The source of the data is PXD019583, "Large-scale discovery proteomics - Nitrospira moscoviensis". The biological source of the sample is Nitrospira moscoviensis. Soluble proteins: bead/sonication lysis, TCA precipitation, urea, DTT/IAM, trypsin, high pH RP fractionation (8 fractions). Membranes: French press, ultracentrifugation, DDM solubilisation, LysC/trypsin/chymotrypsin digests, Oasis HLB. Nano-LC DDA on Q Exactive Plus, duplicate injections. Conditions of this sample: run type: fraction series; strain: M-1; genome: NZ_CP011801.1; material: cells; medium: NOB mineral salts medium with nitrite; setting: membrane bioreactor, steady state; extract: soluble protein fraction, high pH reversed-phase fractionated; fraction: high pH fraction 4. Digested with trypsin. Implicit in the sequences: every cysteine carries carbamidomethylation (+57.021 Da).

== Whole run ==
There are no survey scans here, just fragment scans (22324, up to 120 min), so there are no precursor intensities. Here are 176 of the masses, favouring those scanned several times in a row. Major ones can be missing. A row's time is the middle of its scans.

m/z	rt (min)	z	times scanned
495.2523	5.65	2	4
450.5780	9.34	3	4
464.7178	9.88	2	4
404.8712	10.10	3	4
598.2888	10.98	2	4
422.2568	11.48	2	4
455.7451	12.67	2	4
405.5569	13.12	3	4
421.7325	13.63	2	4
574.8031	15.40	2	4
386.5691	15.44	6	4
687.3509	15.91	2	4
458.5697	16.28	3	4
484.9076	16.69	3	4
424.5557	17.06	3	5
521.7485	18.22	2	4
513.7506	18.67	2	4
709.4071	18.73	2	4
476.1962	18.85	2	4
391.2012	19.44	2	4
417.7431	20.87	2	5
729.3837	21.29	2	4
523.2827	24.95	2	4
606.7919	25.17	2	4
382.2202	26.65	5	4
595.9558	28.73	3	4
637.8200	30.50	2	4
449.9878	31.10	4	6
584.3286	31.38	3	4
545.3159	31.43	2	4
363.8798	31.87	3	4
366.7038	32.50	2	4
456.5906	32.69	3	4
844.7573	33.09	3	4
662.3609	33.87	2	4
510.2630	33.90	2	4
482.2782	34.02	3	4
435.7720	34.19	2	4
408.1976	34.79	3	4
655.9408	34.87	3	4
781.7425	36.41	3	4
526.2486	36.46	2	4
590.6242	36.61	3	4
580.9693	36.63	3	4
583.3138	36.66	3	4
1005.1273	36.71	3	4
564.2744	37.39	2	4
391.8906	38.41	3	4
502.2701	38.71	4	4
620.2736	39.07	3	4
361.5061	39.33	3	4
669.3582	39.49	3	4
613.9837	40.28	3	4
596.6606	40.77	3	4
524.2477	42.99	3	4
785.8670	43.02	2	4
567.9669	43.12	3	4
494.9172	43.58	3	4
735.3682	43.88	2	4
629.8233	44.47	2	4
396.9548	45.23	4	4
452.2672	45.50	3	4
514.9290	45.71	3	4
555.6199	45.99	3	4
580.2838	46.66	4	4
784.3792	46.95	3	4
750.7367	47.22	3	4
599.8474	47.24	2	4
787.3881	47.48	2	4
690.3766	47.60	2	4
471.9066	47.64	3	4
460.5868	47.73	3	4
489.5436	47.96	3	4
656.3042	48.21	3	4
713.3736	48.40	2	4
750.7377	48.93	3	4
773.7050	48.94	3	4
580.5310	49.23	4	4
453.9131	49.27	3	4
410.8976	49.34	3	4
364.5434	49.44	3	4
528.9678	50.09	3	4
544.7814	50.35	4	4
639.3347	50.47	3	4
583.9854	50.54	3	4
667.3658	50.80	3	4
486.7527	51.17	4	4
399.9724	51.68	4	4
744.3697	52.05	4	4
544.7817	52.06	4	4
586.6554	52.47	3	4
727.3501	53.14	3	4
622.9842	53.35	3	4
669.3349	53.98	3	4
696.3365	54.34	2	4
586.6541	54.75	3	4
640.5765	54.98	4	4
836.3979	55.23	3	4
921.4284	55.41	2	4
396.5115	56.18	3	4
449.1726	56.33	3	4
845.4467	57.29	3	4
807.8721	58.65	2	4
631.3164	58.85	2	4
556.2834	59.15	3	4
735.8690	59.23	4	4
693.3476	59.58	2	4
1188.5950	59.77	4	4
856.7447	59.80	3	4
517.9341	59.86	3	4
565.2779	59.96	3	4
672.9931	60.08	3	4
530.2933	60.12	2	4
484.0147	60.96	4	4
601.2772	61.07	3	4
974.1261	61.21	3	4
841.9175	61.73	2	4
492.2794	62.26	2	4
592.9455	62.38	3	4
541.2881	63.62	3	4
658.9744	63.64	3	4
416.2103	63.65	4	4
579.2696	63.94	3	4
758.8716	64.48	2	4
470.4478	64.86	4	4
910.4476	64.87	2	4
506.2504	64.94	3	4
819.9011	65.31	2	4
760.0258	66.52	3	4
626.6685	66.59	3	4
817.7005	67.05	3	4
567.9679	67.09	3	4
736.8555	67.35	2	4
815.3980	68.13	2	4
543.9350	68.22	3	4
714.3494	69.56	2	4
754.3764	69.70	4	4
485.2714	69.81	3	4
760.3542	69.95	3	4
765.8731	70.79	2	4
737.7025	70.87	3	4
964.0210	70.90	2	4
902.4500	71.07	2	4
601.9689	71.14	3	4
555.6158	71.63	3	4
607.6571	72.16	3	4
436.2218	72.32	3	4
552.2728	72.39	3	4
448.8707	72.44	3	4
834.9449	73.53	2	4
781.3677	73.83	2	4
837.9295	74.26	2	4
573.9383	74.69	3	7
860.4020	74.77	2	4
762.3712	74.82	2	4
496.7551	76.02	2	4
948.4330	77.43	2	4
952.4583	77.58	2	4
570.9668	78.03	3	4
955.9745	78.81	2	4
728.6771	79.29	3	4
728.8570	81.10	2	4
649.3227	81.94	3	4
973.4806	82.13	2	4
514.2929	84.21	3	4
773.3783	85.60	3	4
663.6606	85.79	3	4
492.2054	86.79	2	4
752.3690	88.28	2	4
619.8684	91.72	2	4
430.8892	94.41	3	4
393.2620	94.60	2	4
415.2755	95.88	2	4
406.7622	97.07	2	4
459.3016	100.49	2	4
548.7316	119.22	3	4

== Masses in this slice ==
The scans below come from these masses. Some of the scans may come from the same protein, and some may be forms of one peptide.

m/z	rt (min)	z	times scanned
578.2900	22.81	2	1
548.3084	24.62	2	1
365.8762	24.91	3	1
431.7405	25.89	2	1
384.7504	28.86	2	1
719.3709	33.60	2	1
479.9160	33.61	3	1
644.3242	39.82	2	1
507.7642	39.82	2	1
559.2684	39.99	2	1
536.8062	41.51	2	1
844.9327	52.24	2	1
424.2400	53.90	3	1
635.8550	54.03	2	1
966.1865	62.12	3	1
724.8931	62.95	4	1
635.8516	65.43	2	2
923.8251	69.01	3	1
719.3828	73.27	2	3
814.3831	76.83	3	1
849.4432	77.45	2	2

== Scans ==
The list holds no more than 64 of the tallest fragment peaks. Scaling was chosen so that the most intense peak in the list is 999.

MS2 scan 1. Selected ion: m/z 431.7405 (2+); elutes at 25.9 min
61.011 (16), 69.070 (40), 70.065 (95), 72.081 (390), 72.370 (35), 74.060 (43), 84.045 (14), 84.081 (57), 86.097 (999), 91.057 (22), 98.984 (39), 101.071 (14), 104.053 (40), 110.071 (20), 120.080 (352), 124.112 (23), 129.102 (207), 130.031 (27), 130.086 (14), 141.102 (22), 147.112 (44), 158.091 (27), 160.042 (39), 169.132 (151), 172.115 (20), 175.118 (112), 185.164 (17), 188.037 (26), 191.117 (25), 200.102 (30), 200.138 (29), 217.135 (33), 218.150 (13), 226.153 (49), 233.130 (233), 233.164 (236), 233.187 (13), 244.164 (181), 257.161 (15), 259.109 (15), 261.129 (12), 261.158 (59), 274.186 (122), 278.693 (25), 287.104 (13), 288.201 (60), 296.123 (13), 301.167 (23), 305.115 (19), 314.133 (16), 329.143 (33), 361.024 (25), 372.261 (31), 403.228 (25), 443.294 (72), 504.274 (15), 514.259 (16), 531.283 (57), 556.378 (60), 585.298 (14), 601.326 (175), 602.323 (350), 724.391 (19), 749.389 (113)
Rank 1: IFAQEVR 99%
Protein: Putative Extracellular ligand-binding receptor (NITMOv2_3703, A0A0K2GGK7)
Ions assigned:
72.081 → V immonium
84.045 → E-H2O immonium
86.097 → L/I immonium
101.071 → Q immonium
120.080 → F immonium
158.091 → y1-NH3
175.118 → y1
200.102 → internal-AQ
233.164 → a2
257.161 → y2-NH3
261.158 → b2
274.186 → y2
329.143 → internal-AQE
403.228 → y3
514.259 → y4-NH3
531.283 → y4
585.298 → y5-NH3
602.323 → y5
749.389 → y6

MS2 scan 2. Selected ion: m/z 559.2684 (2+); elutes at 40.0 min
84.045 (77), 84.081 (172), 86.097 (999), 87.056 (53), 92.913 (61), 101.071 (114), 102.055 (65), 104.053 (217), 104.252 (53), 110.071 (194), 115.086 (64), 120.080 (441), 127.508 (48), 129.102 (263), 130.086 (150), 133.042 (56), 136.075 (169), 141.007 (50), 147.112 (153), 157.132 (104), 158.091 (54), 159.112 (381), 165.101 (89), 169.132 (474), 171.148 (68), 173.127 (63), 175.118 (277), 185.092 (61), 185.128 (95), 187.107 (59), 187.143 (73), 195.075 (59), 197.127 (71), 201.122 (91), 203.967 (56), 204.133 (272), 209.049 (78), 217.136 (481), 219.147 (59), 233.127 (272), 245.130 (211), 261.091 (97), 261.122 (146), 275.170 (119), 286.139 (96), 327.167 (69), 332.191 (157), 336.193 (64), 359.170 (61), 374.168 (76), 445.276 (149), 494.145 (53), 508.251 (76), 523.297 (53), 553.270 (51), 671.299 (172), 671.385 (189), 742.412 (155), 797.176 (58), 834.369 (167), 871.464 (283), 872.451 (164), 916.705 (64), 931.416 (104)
Rank 1: SVPYYTTMR 98%
Protein: Carbamoyl phosphate synthase large chain (carB, A0A0K2GFT3)
Ions assigned:
104.053 → M immonium
136.075 → Y immonium
158.091 → y1-NH3
159.112 → a2
175.118 → y1
187.107 → b2
508.251 → y4
834.369 → y6
931.416 → y7

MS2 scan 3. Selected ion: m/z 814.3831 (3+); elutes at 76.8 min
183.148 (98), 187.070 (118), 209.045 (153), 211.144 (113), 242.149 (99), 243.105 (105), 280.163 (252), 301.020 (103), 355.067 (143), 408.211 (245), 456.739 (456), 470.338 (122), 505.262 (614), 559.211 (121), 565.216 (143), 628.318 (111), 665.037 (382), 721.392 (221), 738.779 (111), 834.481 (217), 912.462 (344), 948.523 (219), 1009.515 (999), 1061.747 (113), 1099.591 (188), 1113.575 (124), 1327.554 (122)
Rank 1: EQFGNEQDPLCLPPPGQGAMVR isolated at M+1 55% / other 45%
Protein: Uncharacterized protein (NITMOv2_0744, A0A0K2G8B8), if the peptide is right
Ions assigned:
183.148 → internal-PL-CO
211.144 → internal-PL
243.105 → internal-GQG
408.211 → y8^2
456.739 → y9^2
505.262 → y10^2
559.211 → b5-NH3
912.462 → y9
1009.515 → y10

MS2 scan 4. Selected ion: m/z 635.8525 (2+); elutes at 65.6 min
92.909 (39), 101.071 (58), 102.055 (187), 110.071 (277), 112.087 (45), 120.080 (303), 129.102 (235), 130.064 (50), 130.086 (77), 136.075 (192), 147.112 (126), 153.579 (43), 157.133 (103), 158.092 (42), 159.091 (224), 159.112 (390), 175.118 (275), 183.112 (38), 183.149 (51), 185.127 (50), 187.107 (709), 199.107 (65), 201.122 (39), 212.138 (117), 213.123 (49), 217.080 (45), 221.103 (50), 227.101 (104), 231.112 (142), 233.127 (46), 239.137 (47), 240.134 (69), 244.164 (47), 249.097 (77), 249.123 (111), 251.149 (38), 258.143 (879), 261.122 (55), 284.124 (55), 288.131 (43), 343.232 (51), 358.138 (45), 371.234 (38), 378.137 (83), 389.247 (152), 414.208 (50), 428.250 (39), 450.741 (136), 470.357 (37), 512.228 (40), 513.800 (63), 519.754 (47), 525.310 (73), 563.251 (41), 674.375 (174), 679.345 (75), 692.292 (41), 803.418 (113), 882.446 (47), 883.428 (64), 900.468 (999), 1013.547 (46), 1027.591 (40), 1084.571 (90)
Rank 1: SVALPEGLDTLR 99%
Protein: Putative Molecular chaperone (NITMOv2_2007, A0A0K2GC51)
Ions assigned:
102.055 → E immonium
112.087 → R-NH3 immonium
157.133 → internal-AL-CO
158.092 → y1-NH3
159.112 → a2
175.118 → y1
185.127 → internal-AL
187.107 → b2
199.107 → internal-PE-CO
217.080 → internal-DT
227.101 → internal-PE
240.134 → b3-H2O
258.143 → b3
284.124 → internal-PEG
343.232 → a4
371.234 → b4
389.247 → y3
450.741 → y8^2
512.228 → internal-PEGLD
674.375 → y6
803.418 → y7
882.446 → b9
883.428 → y8-NH3
900.468 → y8
1013.547 → y9
1084.571 → y10

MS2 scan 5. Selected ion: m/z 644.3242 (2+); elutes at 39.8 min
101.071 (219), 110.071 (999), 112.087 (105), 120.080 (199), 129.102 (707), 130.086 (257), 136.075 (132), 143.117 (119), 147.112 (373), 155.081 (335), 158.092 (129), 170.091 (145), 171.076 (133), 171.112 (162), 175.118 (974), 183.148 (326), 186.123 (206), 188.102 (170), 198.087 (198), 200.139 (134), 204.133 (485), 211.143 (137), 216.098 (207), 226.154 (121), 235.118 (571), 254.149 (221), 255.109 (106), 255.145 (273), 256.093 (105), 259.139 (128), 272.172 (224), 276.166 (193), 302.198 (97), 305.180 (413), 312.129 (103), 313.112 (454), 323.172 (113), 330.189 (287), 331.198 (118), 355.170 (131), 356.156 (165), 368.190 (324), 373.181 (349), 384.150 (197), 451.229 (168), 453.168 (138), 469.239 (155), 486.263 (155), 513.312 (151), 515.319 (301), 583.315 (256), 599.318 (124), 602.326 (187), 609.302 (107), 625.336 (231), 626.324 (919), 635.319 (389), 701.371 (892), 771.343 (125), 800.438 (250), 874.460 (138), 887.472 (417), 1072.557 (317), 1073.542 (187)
Rank 1: QSGGASVGMGALPR 99%
Protein: Glycosyl transferase, family 2 (NITMOv2_3872, A0A0K2GHC9)
Ions assigned:
101.071 → a1
112.087 → R-NH3 immonium
158.092 → y1-NH3
175.118 → y1
188.102 → a2
198.087 → b2-H2O
216.098 → b2
255.109 → b3-H2O
255.145 → y2-NH3
256.093 → b3-NH3
272.172 → y2
312.129 → b4-H2O
313.112 → b4-NH3
384.150 → b5-NH3
513.312 → y5
635.319 → p-H2O^2
701.371 → y7
800.438 → y8
887.472 → y9
1072.557 → y12

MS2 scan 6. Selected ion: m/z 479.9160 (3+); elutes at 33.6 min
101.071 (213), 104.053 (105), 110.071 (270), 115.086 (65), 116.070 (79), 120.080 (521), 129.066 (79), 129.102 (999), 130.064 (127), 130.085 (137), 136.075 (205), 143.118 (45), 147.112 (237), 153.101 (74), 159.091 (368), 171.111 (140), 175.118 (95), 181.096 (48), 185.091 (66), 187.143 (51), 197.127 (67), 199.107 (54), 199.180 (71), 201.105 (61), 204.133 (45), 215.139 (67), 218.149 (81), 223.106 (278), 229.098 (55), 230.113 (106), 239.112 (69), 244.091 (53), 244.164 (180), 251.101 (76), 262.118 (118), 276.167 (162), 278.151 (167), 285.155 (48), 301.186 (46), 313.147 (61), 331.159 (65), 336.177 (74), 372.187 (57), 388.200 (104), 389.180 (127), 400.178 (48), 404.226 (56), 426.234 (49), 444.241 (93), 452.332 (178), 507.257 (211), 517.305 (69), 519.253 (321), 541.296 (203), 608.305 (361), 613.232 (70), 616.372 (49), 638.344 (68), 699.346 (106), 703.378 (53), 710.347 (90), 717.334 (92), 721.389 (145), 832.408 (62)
Rank 1: FKGADPTLTTQMK 99%
Protein: Carbamoyl phosphate synthase large chain (carB, A0A0K2GFT3)
Ions assigned:
101.071 → Q immonium
104.053 → M immonium
120.080 → F immonium
129.102 → y1-H2O
130.085 → y1-NH3
147.112 → y1
244.091 → internal-GAD
276.167 → b2
278.151 → y2
313.147 → internal-TTQ-H2O
331.159 → internal-TTQ
372.187 → internal-KGAD
388.200 → y3-H2O
389.180 → y3-NH3
404.226 → b4
507.257 → y4
519.253 → b5
608.305 → y5
699.346 → b7-H2O
703.378 → y6-H2O
721.389 → y6
Looks chimeric with: HTEMNWPPPEAK, 3+, precursor 479.56. Ions: y2 218.149, b2 239.112, y4 444.241, y5 541.296, b5 613.232, y6 638.344

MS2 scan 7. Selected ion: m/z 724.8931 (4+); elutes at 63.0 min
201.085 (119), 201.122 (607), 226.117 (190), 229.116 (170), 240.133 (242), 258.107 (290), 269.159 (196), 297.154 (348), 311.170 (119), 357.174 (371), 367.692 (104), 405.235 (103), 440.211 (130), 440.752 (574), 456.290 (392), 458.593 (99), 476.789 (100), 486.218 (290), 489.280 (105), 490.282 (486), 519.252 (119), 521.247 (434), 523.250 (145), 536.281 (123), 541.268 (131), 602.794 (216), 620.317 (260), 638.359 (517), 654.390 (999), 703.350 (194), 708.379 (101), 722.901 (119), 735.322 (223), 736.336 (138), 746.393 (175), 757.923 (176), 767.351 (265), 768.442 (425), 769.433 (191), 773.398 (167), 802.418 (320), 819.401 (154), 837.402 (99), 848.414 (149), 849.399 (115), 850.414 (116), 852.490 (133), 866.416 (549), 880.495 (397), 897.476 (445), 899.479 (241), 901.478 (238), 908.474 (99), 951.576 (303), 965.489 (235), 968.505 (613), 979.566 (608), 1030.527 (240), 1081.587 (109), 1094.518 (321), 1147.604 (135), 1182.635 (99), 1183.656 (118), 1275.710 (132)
Rank 1: KADRPAVAAVPAGAPAAAETIAENPTPAIR 90%
Protein: Uncharacterized protein (NITMOv2_0744, A0A0K2G8B8)
Ions assigned:
201.085 → internal-AE
226.117 → internal-PAG
240.133 → internal-APA
297.154 → b3-H2O
311.170 → b6-H2O^2
405.235 → b8^2
440.211 → internal-PAAAE
440.752 → b9^2
456.290 → y4
490.282 → b10^2
638.359 → b14^2
654.390 → y6
757.923 → b17^2
768.442 → y7
802.418 → y16-H2O^2
880.495 → b9
897.476 → y8
899.479 → b20-H2O^2
908.474 → b20^2
968.505 → y9
979.566 → b10
1081.587 → y10
1182.635 → y11
1275.710 → b14
Looks chimeric with: DIQEVVM(+15.99)VGGMTR, 2+, precursor 725.85. Ions: b2 229.116, b3 357.174, b4 486.218, y5 521.247, y6 620.317, y7 767.351, y8 866.416, y9 965.489

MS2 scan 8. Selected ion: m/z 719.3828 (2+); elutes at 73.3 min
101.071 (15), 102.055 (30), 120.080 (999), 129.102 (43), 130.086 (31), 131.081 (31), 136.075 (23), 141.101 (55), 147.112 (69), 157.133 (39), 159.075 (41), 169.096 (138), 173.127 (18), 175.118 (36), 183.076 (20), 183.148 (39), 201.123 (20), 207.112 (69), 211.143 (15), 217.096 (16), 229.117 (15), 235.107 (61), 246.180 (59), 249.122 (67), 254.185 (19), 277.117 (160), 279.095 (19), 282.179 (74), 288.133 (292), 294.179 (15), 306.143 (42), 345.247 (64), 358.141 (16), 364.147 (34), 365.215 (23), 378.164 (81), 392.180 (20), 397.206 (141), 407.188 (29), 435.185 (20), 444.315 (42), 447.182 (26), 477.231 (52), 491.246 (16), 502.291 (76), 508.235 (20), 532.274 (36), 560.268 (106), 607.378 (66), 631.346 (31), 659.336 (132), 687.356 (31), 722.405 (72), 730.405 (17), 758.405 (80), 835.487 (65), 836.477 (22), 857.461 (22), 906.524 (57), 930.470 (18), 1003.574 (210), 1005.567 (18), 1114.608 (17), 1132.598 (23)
Rank 1: ASFEPAIDYVVVK 99%
Protein: Carbamoyl phosphate synthase large chain (carB, A0A0K2GFT3)
Ions assigned:
102.055 → E immonium
120.080 → F immonium
129.102 → y1-H2O
130.086 → y1-NH3
131.081 → a2
136.075 → Y immonium
141.101 → internal-PA-CO
147.112 → y1
159.075 → b2
169.096 → internal-PA
201.123 → internal-ID-CO
207.112 → internal-SF-CO
217.096 → internal-SF-H2O
229.117 → internal-ID
235.107 → internal-SF
246.180 → y2
249.122 → internal-FE-CO
277.117 → internal-FE
279.095 → internal-DY
282.179 → internal-PAI
288.133 → b3-H2O
306.143 → b3
345.247 → y3
364.147 → internal-SFE
378.164 → internal-DYV
392.180 → internal-IDY
397.206 → internal-PAID
407.188 → a4
435.185 → b4
444.315 → y4
477.231 → internal-DYVV
491.246 → internal-IDYV
502.291 → y9^2
560.268 → internal-PAIDY
607.378 → y5
631.346 → y11-H2O^2
659.336 → internal-PAIDYV
722.405 → y6
835.487 → y7
906.524 → y8
1003.574 → y9
1114.608 → y10-H2O

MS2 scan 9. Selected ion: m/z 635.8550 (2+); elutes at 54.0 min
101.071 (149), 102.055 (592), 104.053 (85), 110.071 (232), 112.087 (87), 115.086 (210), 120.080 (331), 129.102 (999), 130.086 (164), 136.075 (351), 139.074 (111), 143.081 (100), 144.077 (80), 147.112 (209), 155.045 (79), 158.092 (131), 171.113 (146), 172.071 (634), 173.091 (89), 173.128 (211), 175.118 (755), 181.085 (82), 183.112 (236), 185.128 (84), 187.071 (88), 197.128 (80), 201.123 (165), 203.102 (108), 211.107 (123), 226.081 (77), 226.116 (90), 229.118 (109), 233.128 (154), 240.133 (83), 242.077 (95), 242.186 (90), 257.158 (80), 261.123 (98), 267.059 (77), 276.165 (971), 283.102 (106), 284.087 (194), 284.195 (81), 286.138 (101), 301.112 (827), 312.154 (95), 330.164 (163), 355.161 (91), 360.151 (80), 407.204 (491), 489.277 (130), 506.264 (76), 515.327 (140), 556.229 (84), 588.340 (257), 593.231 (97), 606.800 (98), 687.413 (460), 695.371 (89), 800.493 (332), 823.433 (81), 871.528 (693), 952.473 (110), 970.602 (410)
Rank 1: NGEVALVVNTVR 99%
Protein: Carbamoyl phosphate synthase large chain (carB, A0A0K2GFT3)
Ions assigned:
102.055 → E immonium
112.087 → R-NH3 immonium
144.077 → a2
155.045 → b2-NH3
158.092 → y1-NH3
172.071 → b2
175.118 → y1
257.158 → y2-NH3
283.102 → b3-H2O
284.087 → b3-NH3
284.195 → internal-VAL
286.138 → internal-GEV
301.112 → b3
489.277 → y4
588.340 → y5
687.413 → y6
800.493 → y7
871.528 → y8
970.602 → y9

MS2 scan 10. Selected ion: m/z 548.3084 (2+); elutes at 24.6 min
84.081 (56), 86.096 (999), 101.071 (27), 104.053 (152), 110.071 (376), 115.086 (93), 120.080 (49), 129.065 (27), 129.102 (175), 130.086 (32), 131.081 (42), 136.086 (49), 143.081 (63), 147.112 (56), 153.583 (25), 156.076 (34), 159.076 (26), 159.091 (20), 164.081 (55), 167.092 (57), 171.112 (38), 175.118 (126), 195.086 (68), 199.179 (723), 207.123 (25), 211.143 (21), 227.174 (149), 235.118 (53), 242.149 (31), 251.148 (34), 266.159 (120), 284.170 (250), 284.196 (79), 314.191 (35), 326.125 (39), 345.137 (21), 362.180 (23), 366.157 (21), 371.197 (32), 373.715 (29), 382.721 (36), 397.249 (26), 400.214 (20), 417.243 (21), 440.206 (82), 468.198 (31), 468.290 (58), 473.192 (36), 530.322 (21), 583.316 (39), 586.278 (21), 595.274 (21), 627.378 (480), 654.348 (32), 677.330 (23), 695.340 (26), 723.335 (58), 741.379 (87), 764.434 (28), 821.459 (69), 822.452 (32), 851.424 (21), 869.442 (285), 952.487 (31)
Rank 1: LIGASADAIHK 99%
Protein: Carbamoyl phosphate synthase large chain (carB, A0A0K2GFT3)
Ions assigned:
84.081 → K-NH3 immonium
86.096 → L/I immonium
101.071 → internal-GA-CO
110.071 → H immonium
129.065 → internal-GA
129.102 → y1-H2O
130.086 → y1-NH3
131.081 → internal-AS-CO
147.112 → y1
159.076 → internal-AS
171.112 → internal-IG
199.179 → a2
227.174 → b2
242.149 → internal-IGA
251.148 → internal-IH
266.159 → y2-H2O
284.170 → y2
284.196 → b3
345.137 → internal-ASAD
371.197 → y7^2
397.249 → y3
468.290 → y4
583.316 → y5
654.348 → y6
741.379 → y7
851.424 → y9-H2O
869.442 → y9
Looks chimeric with: AAMGHPLLER, 2+, precursor 547.79. Ions: b2 143.081, y1 175.118, y3 417.243, b5 468.198, y5 627.378, y6 764.434, y7 821.459

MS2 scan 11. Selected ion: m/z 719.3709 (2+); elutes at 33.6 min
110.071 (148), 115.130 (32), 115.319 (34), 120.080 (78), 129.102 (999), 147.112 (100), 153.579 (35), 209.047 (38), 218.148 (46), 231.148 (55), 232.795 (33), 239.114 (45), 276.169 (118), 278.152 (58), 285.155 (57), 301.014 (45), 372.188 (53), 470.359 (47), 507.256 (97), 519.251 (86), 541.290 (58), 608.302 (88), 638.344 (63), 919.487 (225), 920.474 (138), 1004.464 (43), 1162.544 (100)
The same neutral mass as scan 6, in a different charge state and at about the same time. Shared peaks include that scan's b2, b5, y1, y2, y4 and y5.
Rank 1: FKGADPTLTTQMK 99%
Protein: Carbamoyl phosphate synthase large chain (carB, A0A0K2GFT3)
Ions assigned:
120.080 → F immonium
129.102 → y1-H2O
147.112 → y1
276.169 → b2
278.152 → y2
372.188 → internal-KGAD
507.256 → y4
519.251 → b5
608.302 → y5
919.487 → y8

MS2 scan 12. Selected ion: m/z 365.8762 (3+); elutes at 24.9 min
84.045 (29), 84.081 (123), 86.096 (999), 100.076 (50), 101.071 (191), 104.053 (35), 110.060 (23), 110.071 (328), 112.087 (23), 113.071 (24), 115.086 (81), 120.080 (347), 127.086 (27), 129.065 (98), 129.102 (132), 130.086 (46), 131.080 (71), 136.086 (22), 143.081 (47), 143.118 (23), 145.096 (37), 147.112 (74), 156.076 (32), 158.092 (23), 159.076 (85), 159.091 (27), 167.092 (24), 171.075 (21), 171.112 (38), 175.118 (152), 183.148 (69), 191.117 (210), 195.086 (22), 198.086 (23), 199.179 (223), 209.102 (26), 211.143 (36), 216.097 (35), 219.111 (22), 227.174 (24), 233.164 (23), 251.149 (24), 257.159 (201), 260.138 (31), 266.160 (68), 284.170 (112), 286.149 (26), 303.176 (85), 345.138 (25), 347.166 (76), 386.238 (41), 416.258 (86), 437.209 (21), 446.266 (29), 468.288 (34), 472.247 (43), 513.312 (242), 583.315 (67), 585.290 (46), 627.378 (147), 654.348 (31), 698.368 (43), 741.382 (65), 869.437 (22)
Same neutral mass as scan 10, at another charge and at about the same time. Recurring here: that scan's b2, y1, y2, y4, y5, y6, y7 and y9.
Rank 1: LIGASADAIHK 99%
Protein: Carbamoyl phosphate synthase large chain (carB, A0A0K2GFT3)
Ions assigned:
84.081 → K-NH3 immonium
86.096 → L/I immonium
101.071 → internal-GA-CO
110.071 → H immonium
129.065 → internal-GA
129.102 → y1-H2O
130.086 → y1-NH3
131.080 → internal-AS-CO
143.118 → internal-IG-CO
147.112 → y1
159.076 → internal-AS
171.112 → internal-IG
198.086 → internal-GAS-H2O
199.179 → a2
216.097 → internal-GAS
227.174 → b2
251.149 → internal-IH
266.160 → y2-H2O
284.170 → y2
345.138 → internal-ASAD
437.209 → internal-DAIH
468.288 → y4
583.315 → y5
654.348 → y6
741.382 → y7
869.437 → y9

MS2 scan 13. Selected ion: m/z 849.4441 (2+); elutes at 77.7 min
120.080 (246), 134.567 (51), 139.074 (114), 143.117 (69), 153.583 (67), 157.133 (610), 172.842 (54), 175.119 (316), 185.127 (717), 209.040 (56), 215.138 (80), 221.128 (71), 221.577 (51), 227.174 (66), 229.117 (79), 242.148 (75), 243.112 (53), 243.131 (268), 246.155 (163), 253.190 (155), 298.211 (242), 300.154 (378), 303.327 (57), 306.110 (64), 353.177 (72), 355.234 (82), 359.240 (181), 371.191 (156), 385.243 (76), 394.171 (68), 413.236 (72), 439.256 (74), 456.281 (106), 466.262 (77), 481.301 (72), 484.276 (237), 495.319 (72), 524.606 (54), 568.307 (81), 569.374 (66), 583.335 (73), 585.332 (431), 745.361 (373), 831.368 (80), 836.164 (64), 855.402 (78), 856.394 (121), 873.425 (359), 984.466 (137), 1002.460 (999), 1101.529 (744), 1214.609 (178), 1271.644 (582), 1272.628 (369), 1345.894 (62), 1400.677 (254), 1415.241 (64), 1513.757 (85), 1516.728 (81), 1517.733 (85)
Rank 1: AILEGLVEQCPELAR 99%
Protein: Uncharacterized protein (NITMOv2_1432, A0A0K2GAE9)
Ions assigned:
157.133 → a2
175.119 → y1
185.127 → b2
215.138 → internal-LE-CO
227.174 → internal-IL
229.117 → internal-VE
243.131 → internal-LE
246.155 → y2
298.211 → b3
300.154 → internal-LEG
359.240 → y3
413.236 → internal-ILEG
456.281 → a5
466.262 → b5-H2O
484.276 → b5
568.307 → y5-NH3
585.332 → y5
745.361 → y6
855.402 → y7-H2O
856.394 → y7-NH3
873.425 → y7
1002.460 → y8
1101.529 → y9
1214.609 → y10
1271.644 → y11
1400.677 → y12
1513.757 → y13

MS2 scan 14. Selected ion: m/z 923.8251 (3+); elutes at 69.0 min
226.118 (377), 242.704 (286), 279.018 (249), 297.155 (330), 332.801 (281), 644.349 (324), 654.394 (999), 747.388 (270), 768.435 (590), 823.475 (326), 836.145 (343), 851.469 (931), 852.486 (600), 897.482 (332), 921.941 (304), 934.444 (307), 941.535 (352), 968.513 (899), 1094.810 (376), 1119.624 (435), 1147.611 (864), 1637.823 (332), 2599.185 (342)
Rank 1: ADRPAVAAVPAGAPAAAETIAENPTPAIR isolated at M+1 60% / other 40%
Protein: Uncharacterized protein (NITMOv2_0744, A0A0K2G8B8), if the peptide is right
Ions assigned:
226.118 → internal-PAG
297.155 → b6-NH3^2
654.394 → y6
768.435 → y7
823.475 → a9
851.469 → b9
897.482 → y8
968.513 → y9
1119.624 → a13
1147.611 → b13

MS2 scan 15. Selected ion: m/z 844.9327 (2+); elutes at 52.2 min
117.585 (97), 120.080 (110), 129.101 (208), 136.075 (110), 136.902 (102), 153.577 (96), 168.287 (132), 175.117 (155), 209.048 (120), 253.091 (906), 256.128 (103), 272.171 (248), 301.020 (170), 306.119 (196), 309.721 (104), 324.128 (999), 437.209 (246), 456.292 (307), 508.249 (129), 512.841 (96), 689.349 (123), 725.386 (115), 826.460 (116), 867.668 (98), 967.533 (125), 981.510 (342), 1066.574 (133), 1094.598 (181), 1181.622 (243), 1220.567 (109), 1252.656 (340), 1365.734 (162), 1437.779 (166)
Rank 1: DHAIASLGQAGPDAIPR 99%
Protein: HEAT repeat domain-containing protein (NITMOv2_4496, A0A0K2GIV2)
Ions assigned:
175.117 → y1
253.091 → b2
272.171 → y2
306.119 → b3-H2O
324.128 → b3
437.209 → b4
456.292 → y4
508.249 → b5
725.386 → y7
981.510 → y10
1094.598 → y11
1181.622 → y12
1252.656 → y13
1365.734 → y14

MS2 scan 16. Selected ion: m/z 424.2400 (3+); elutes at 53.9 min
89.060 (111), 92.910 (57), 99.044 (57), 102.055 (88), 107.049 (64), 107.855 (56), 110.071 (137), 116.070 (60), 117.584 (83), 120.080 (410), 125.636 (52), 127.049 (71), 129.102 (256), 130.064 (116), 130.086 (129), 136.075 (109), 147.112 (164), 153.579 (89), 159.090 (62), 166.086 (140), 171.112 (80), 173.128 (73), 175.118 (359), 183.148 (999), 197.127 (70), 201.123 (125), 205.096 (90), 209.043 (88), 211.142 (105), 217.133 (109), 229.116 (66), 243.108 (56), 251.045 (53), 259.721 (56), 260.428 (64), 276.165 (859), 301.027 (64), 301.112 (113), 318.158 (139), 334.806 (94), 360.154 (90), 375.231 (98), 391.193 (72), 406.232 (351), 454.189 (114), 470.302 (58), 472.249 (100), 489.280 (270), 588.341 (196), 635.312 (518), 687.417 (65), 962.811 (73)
The same neutral mass as scan 9, at another charge and at about the same time. Shared peaks include scan 9's b3, y1, y4, y5 and y6.
Rank 1: NGEVALVVNTVR 99%
Protein: Carbamoyl phosphate synthase large chain (carB, A0A0K2GFT3)
Ions assigned:
102.055 → E immonium
175.118 → y1
301.112 → b3
375.231 → y3
454.189 → b5-NH3
472.249 → y4-NH3
489.280 → y4
588.341 → y5
687.417 → y6

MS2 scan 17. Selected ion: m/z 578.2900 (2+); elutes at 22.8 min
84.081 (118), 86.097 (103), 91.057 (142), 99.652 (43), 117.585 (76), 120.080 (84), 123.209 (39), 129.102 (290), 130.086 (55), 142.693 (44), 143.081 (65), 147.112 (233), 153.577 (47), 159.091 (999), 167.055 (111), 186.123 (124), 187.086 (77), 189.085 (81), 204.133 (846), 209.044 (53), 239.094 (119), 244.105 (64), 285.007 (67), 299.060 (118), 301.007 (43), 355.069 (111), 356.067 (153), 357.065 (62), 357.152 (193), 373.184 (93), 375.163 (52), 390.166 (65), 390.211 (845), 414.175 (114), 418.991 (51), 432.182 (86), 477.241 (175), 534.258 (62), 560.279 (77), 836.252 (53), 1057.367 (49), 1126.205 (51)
Rank 1: KGTIM(+15.99)EM(+15.99)VSK 60% / other 40%
Protein: DNA 3'-5' helicase (NITMOv2_1186, A0A0K2G9J8), if the peptide is right
Ions assigned:
84.081 → K-NH3 immonium
86.097 → L/I immonium
129.102 → y1-H2O
130.086 → y1-NH3
147.112 → y1
186.123 → b2

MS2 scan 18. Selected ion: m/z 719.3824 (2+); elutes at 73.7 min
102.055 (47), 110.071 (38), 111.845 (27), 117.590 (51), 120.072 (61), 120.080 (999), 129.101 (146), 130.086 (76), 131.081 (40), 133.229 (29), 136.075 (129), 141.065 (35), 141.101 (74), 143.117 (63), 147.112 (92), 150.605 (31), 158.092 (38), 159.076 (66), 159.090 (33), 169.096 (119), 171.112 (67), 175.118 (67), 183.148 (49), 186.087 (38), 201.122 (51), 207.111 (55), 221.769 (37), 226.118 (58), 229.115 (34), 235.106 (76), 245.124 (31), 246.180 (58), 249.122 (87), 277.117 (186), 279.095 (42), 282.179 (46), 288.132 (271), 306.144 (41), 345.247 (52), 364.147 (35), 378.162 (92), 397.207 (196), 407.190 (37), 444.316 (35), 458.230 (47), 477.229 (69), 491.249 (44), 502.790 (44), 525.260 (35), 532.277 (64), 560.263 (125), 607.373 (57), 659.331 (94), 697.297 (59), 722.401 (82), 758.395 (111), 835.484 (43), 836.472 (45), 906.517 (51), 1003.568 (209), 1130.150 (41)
Same precursor as scan 8 and at about the same time. The peaks in common include scan 8's y2, y3, y4, y5, y6, y7, y8 and y9.
Rank 1: ASFEPAIDYVVVK 99%
Protein: Carbamoyl phosphate synthase large chain (carB, A0A0K2GFT3)
Ions assigned:
102.055 → E immonium
120.080 → F immonium
129.101 → y1-H2O
130.086 → y1-NH3
131.081 → a2
136.075 → Y immonium
141.065 → b2-H2O
141.101 → internal-PA-CO
147.112 → y1
159.076 → b2
169.096 → internal-PA
201.122 → internal-ID-CO
207.111 → internal-SF-CO
229.115 → internal-ID
235.106 → internal-SF
246.180 → y2
249.122 → internal-FE-CO
277.117 → internal-FE
279.095 → internal-DY
282.179 → internal-PAI
288.132 → b3-H2O
306.144 → b3
345.247 → y3
364.147 → internal-SFE
378.162 → internal-DYV
397.207 → internal-PAID
444.316 → y4
477.229 → internal-DYVV
491.249 → internal-IDYV
607.373 → y5
659.331 → internal-PAIDYV
722.401 → y6
835.484 → y7
906.517 → y8
1003.568 → y9

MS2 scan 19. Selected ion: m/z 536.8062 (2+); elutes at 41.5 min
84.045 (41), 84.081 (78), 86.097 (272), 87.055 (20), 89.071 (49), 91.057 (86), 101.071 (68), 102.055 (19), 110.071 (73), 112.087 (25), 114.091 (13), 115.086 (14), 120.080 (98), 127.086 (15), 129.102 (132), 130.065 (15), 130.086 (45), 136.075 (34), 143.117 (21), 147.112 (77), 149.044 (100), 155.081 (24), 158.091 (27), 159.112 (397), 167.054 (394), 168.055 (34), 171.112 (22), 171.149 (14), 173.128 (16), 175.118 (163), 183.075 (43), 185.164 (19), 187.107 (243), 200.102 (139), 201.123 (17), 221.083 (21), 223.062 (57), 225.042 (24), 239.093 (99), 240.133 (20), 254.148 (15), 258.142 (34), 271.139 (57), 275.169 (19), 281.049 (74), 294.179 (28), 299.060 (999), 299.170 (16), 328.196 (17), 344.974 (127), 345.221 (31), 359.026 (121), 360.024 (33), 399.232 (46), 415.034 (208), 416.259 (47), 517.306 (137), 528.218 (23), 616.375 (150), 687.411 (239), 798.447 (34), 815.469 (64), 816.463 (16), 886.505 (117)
Rank 1: SVAQAVTAGLR 99%
Protein: Glycosyl transferase, family 2 (NITMOv2_3872, A0A0K2GHC9)
Ions assigned:
84.045 → Q-NH3 immonium
86.097 → L/I immonium
101.071 → Q immonium
112.087 → R-NH3 immonium
158.091 → y1-NH3
159.112 → a2
175.118 → y1
187.107 → b2
240.133 → b3-H2O
258.142 → b3
271.139 → internal-AQA
299.170 → internal-VAQ
328.196 → y3-NH3
345.221 → y3
399.232 → y4-NH3
416.259 → y4
517.306 → y5
616.375 → y6
687.411 → y7
798.447 → y8-NH3
815.469 → y8
886.505 → y9

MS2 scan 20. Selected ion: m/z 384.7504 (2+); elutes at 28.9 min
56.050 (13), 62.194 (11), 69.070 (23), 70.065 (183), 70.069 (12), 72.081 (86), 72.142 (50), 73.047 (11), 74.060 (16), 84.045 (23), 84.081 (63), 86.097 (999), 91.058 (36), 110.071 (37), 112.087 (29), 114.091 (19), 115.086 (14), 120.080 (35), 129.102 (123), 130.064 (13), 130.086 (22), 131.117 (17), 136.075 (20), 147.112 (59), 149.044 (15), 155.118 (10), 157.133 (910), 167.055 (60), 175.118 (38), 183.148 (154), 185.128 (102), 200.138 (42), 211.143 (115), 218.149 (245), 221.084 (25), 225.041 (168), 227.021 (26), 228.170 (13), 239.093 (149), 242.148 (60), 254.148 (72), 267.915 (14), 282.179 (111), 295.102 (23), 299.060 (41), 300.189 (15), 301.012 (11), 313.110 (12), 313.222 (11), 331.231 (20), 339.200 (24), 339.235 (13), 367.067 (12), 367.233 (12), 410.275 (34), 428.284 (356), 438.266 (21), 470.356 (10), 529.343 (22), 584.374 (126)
Rank 1: AIGVPIAK 99%
Protein: Carbamoyl phosphate synthase large chain (carB, A0A0K2GFT3)
Ions assigned:
70.065 → P immonium
72.081 → V immonium
84.081 → K-NH3 immonium
86.097 → L/I immonium
129.102 → y1-H2O
130.086 → y1-NH3
147.112 → y1
157.133 → a2
183.148 → internal-PI-CO
185.128 → b2
200.138 → y2-H2O
211.143 → internal-PI
218.149 → y2
242.148 → b3
254.148 → internal-GVP
282.179 → internal-PIA
313.222 → y3-H2O
331.231 → y3
367.233 → internal-IGVP
410.275 → y4-H2O
428.284 → y4
438.266 → b5
584.374 → y6

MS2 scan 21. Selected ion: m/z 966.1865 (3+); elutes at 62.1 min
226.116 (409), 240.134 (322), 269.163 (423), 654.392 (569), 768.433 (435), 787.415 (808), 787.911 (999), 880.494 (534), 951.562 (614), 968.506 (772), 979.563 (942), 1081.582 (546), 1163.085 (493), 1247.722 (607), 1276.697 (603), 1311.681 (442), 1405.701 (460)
Same neutral mass as scan 7, in a different charge state. Recurring here: that scan's b9, b10, y6, y7, y9 and y10.
Rank 1: KADRPAVAAVPAGAPAAAETIAENPTPAIR 60% / other 40%
Protein: Uncharacterized protein (NITMOv2_0744, A0A0K2G8B8), if the peptide is right
Ions assigned:
226.116 → internal-PAG
240.134 → internal-APA
654.392 → y6
768.433 → y7
880.494 → b9
951.562 → a10
968.506 → y9
979.563 → b10
1081.582 → y10
1311.681 → y12

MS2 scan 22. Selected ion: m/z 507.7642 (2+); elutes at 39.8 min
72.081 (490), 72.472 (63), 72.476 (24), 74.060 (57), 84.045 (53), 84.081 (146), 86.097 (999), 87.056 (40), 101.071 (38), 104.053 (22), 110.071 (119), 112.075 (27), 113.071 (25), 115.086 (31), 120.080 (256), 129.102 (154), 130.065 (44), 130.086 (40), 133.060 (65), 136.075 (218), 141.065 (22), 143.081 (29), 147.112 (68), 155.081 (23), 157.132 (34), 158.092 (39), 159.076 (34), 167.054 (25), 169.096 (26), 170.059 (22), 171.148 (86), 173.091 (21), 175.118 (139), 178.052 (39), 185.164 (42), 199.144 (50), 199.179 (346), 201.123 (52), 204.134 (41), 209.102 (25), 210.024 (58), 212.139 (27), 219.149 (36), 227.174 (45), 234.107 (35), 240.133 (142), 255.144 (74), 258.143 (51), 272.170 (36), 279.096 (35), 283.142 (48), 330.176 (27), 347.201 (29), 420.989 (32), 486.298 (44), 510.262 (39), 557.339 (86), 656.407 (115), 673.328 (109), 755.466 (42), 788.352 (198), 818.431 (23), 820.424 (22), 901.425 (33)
Rank 1: LIDYYTAR 99%
Protein: Putative Extracellular ligand-binding receptor (NITMOv2_3703, A0A0K2GGK7)
Ions assigned:
74.060 → T immonium
86.097 → L/I immonium
136.075 → Y immonium
155.081 → internal-TA-H2O
158.092 → y1-NH3
173.091 → internal-TA
175.118 → y1
199.179 → a2
227.174 → b2
279.096 → internal-DY
330.176 → y3-NH3
347.201 → y3
510.262 → y4
673.328 → y5
788.352 → y6
901.425 → y7

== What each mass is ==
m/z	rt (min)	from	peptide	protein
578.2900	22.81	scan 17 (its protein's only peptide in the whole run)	KGTIM(+15.99)EM(+15.99)VSK (uncertain)	DNA 3'-5' helicase (A0A0K2G9J8), if the peptide is right (rests on one peptide)
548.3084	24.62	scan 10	LIGASADAIHK	carB
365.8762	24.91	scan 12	LIGASADAIHK	carB
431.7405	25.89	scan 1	IFAQEVR	Putative Extracellular ligand-binding receptor (A0A0K2GGK7)
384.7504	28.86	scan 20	AIGVPIAK	carB
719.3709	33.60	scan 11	FKGADPTLTTQMK	carB
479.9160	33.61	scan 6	FKGADPTLTTQMK	carB
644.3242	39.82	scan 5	QSGGASVGMGALPR	Glycosyl transferase, family 2 (A0A0K2GHC9)
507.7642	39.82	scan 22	LIDYYTAR	Putative Extracellular ligand-binding receptor (A0A0K2GGK7)
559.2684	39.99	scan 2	SVPYYTTMR	carB
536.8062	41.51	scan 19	SVAQAVTAGLR	Glycosyl transferase, family 2 (A0A0K2GHC9)
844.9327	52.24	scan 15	DHAIASLGQAGPDAIPR	HEAT repeat domain-containing protein (A0A0K2GIV2)
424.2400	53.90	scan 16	NGEVALVVNTVR	carB
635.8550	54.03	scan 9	NGEVALVVNTVR	carB
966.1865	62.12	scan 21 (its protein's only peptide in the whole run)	KADRPAVAAVPAGAPAAAETIAENPTPAIR (uncertain)	Uncharacterized protein (A0A0K2G8B8), if the peptide is right (rests on one peptide)
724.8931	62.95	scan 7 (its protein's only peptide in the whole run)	KADRPAVAAVPAGAPAAAETIAENPTPAIR	Uncharacterized protein (A0A0K2G8B8) (rests on one peptide)
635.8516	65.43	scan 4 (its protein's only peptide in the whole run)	SVALPEGLDTLR	Putative Molecular chaperone (A0A0K2GC51) (rests on one peptide)
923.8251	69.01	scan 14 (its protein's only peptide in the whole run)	ADRPAVAAVPAGAPAAAETIAENPTPAIR isolated at M+1 (uncertain)	Uncharacterized protein (A0A0K2G8B8), if the peptide is right (rests on one peptide)
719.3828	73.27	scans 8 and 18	ASFEPAIDYVVVK	carB
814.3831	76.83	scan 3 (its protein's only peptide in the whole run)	EQFGNEQDPLCLPPPGQGAMVR isolated at M+1 (uncertain)	Uncharacterized protein (A0A0K2G8B8), if the peptide is right (rests on one peptide)
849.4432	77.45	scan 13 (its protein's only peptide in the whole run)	AILEGLVEQCPELAR	Uncharacterized protein (A0A0K2GAE9) (rests on one peptide)

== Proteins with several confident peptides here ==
- Scans 1 and 22: 2 peptides of Putative Extracellular ligand-binding receptor (NITMOv2_3703, A0A0K2GGK7). These scans cover residues 231-238 and 431-437 of its 651 residues.
- Scans 2, 6, 8, 9, 10, 11, 12, 16, 18 and 20: 6 peptides of Carbamoyl phosphate synthase large chain (carB, A0A0K2GFT3). These scans cover residues 115-125, 345-357, 366-378, 866-873, 1017-1028 and 1047-1055 of its 1084 residues.
- Scans 5 and 19: 2 peptides of Glycosyl transferase, family 2 (NITMOv2_3872, A0A0K2GHC9). These scans cover residues 37-47 and 88-101 of its 426 residues.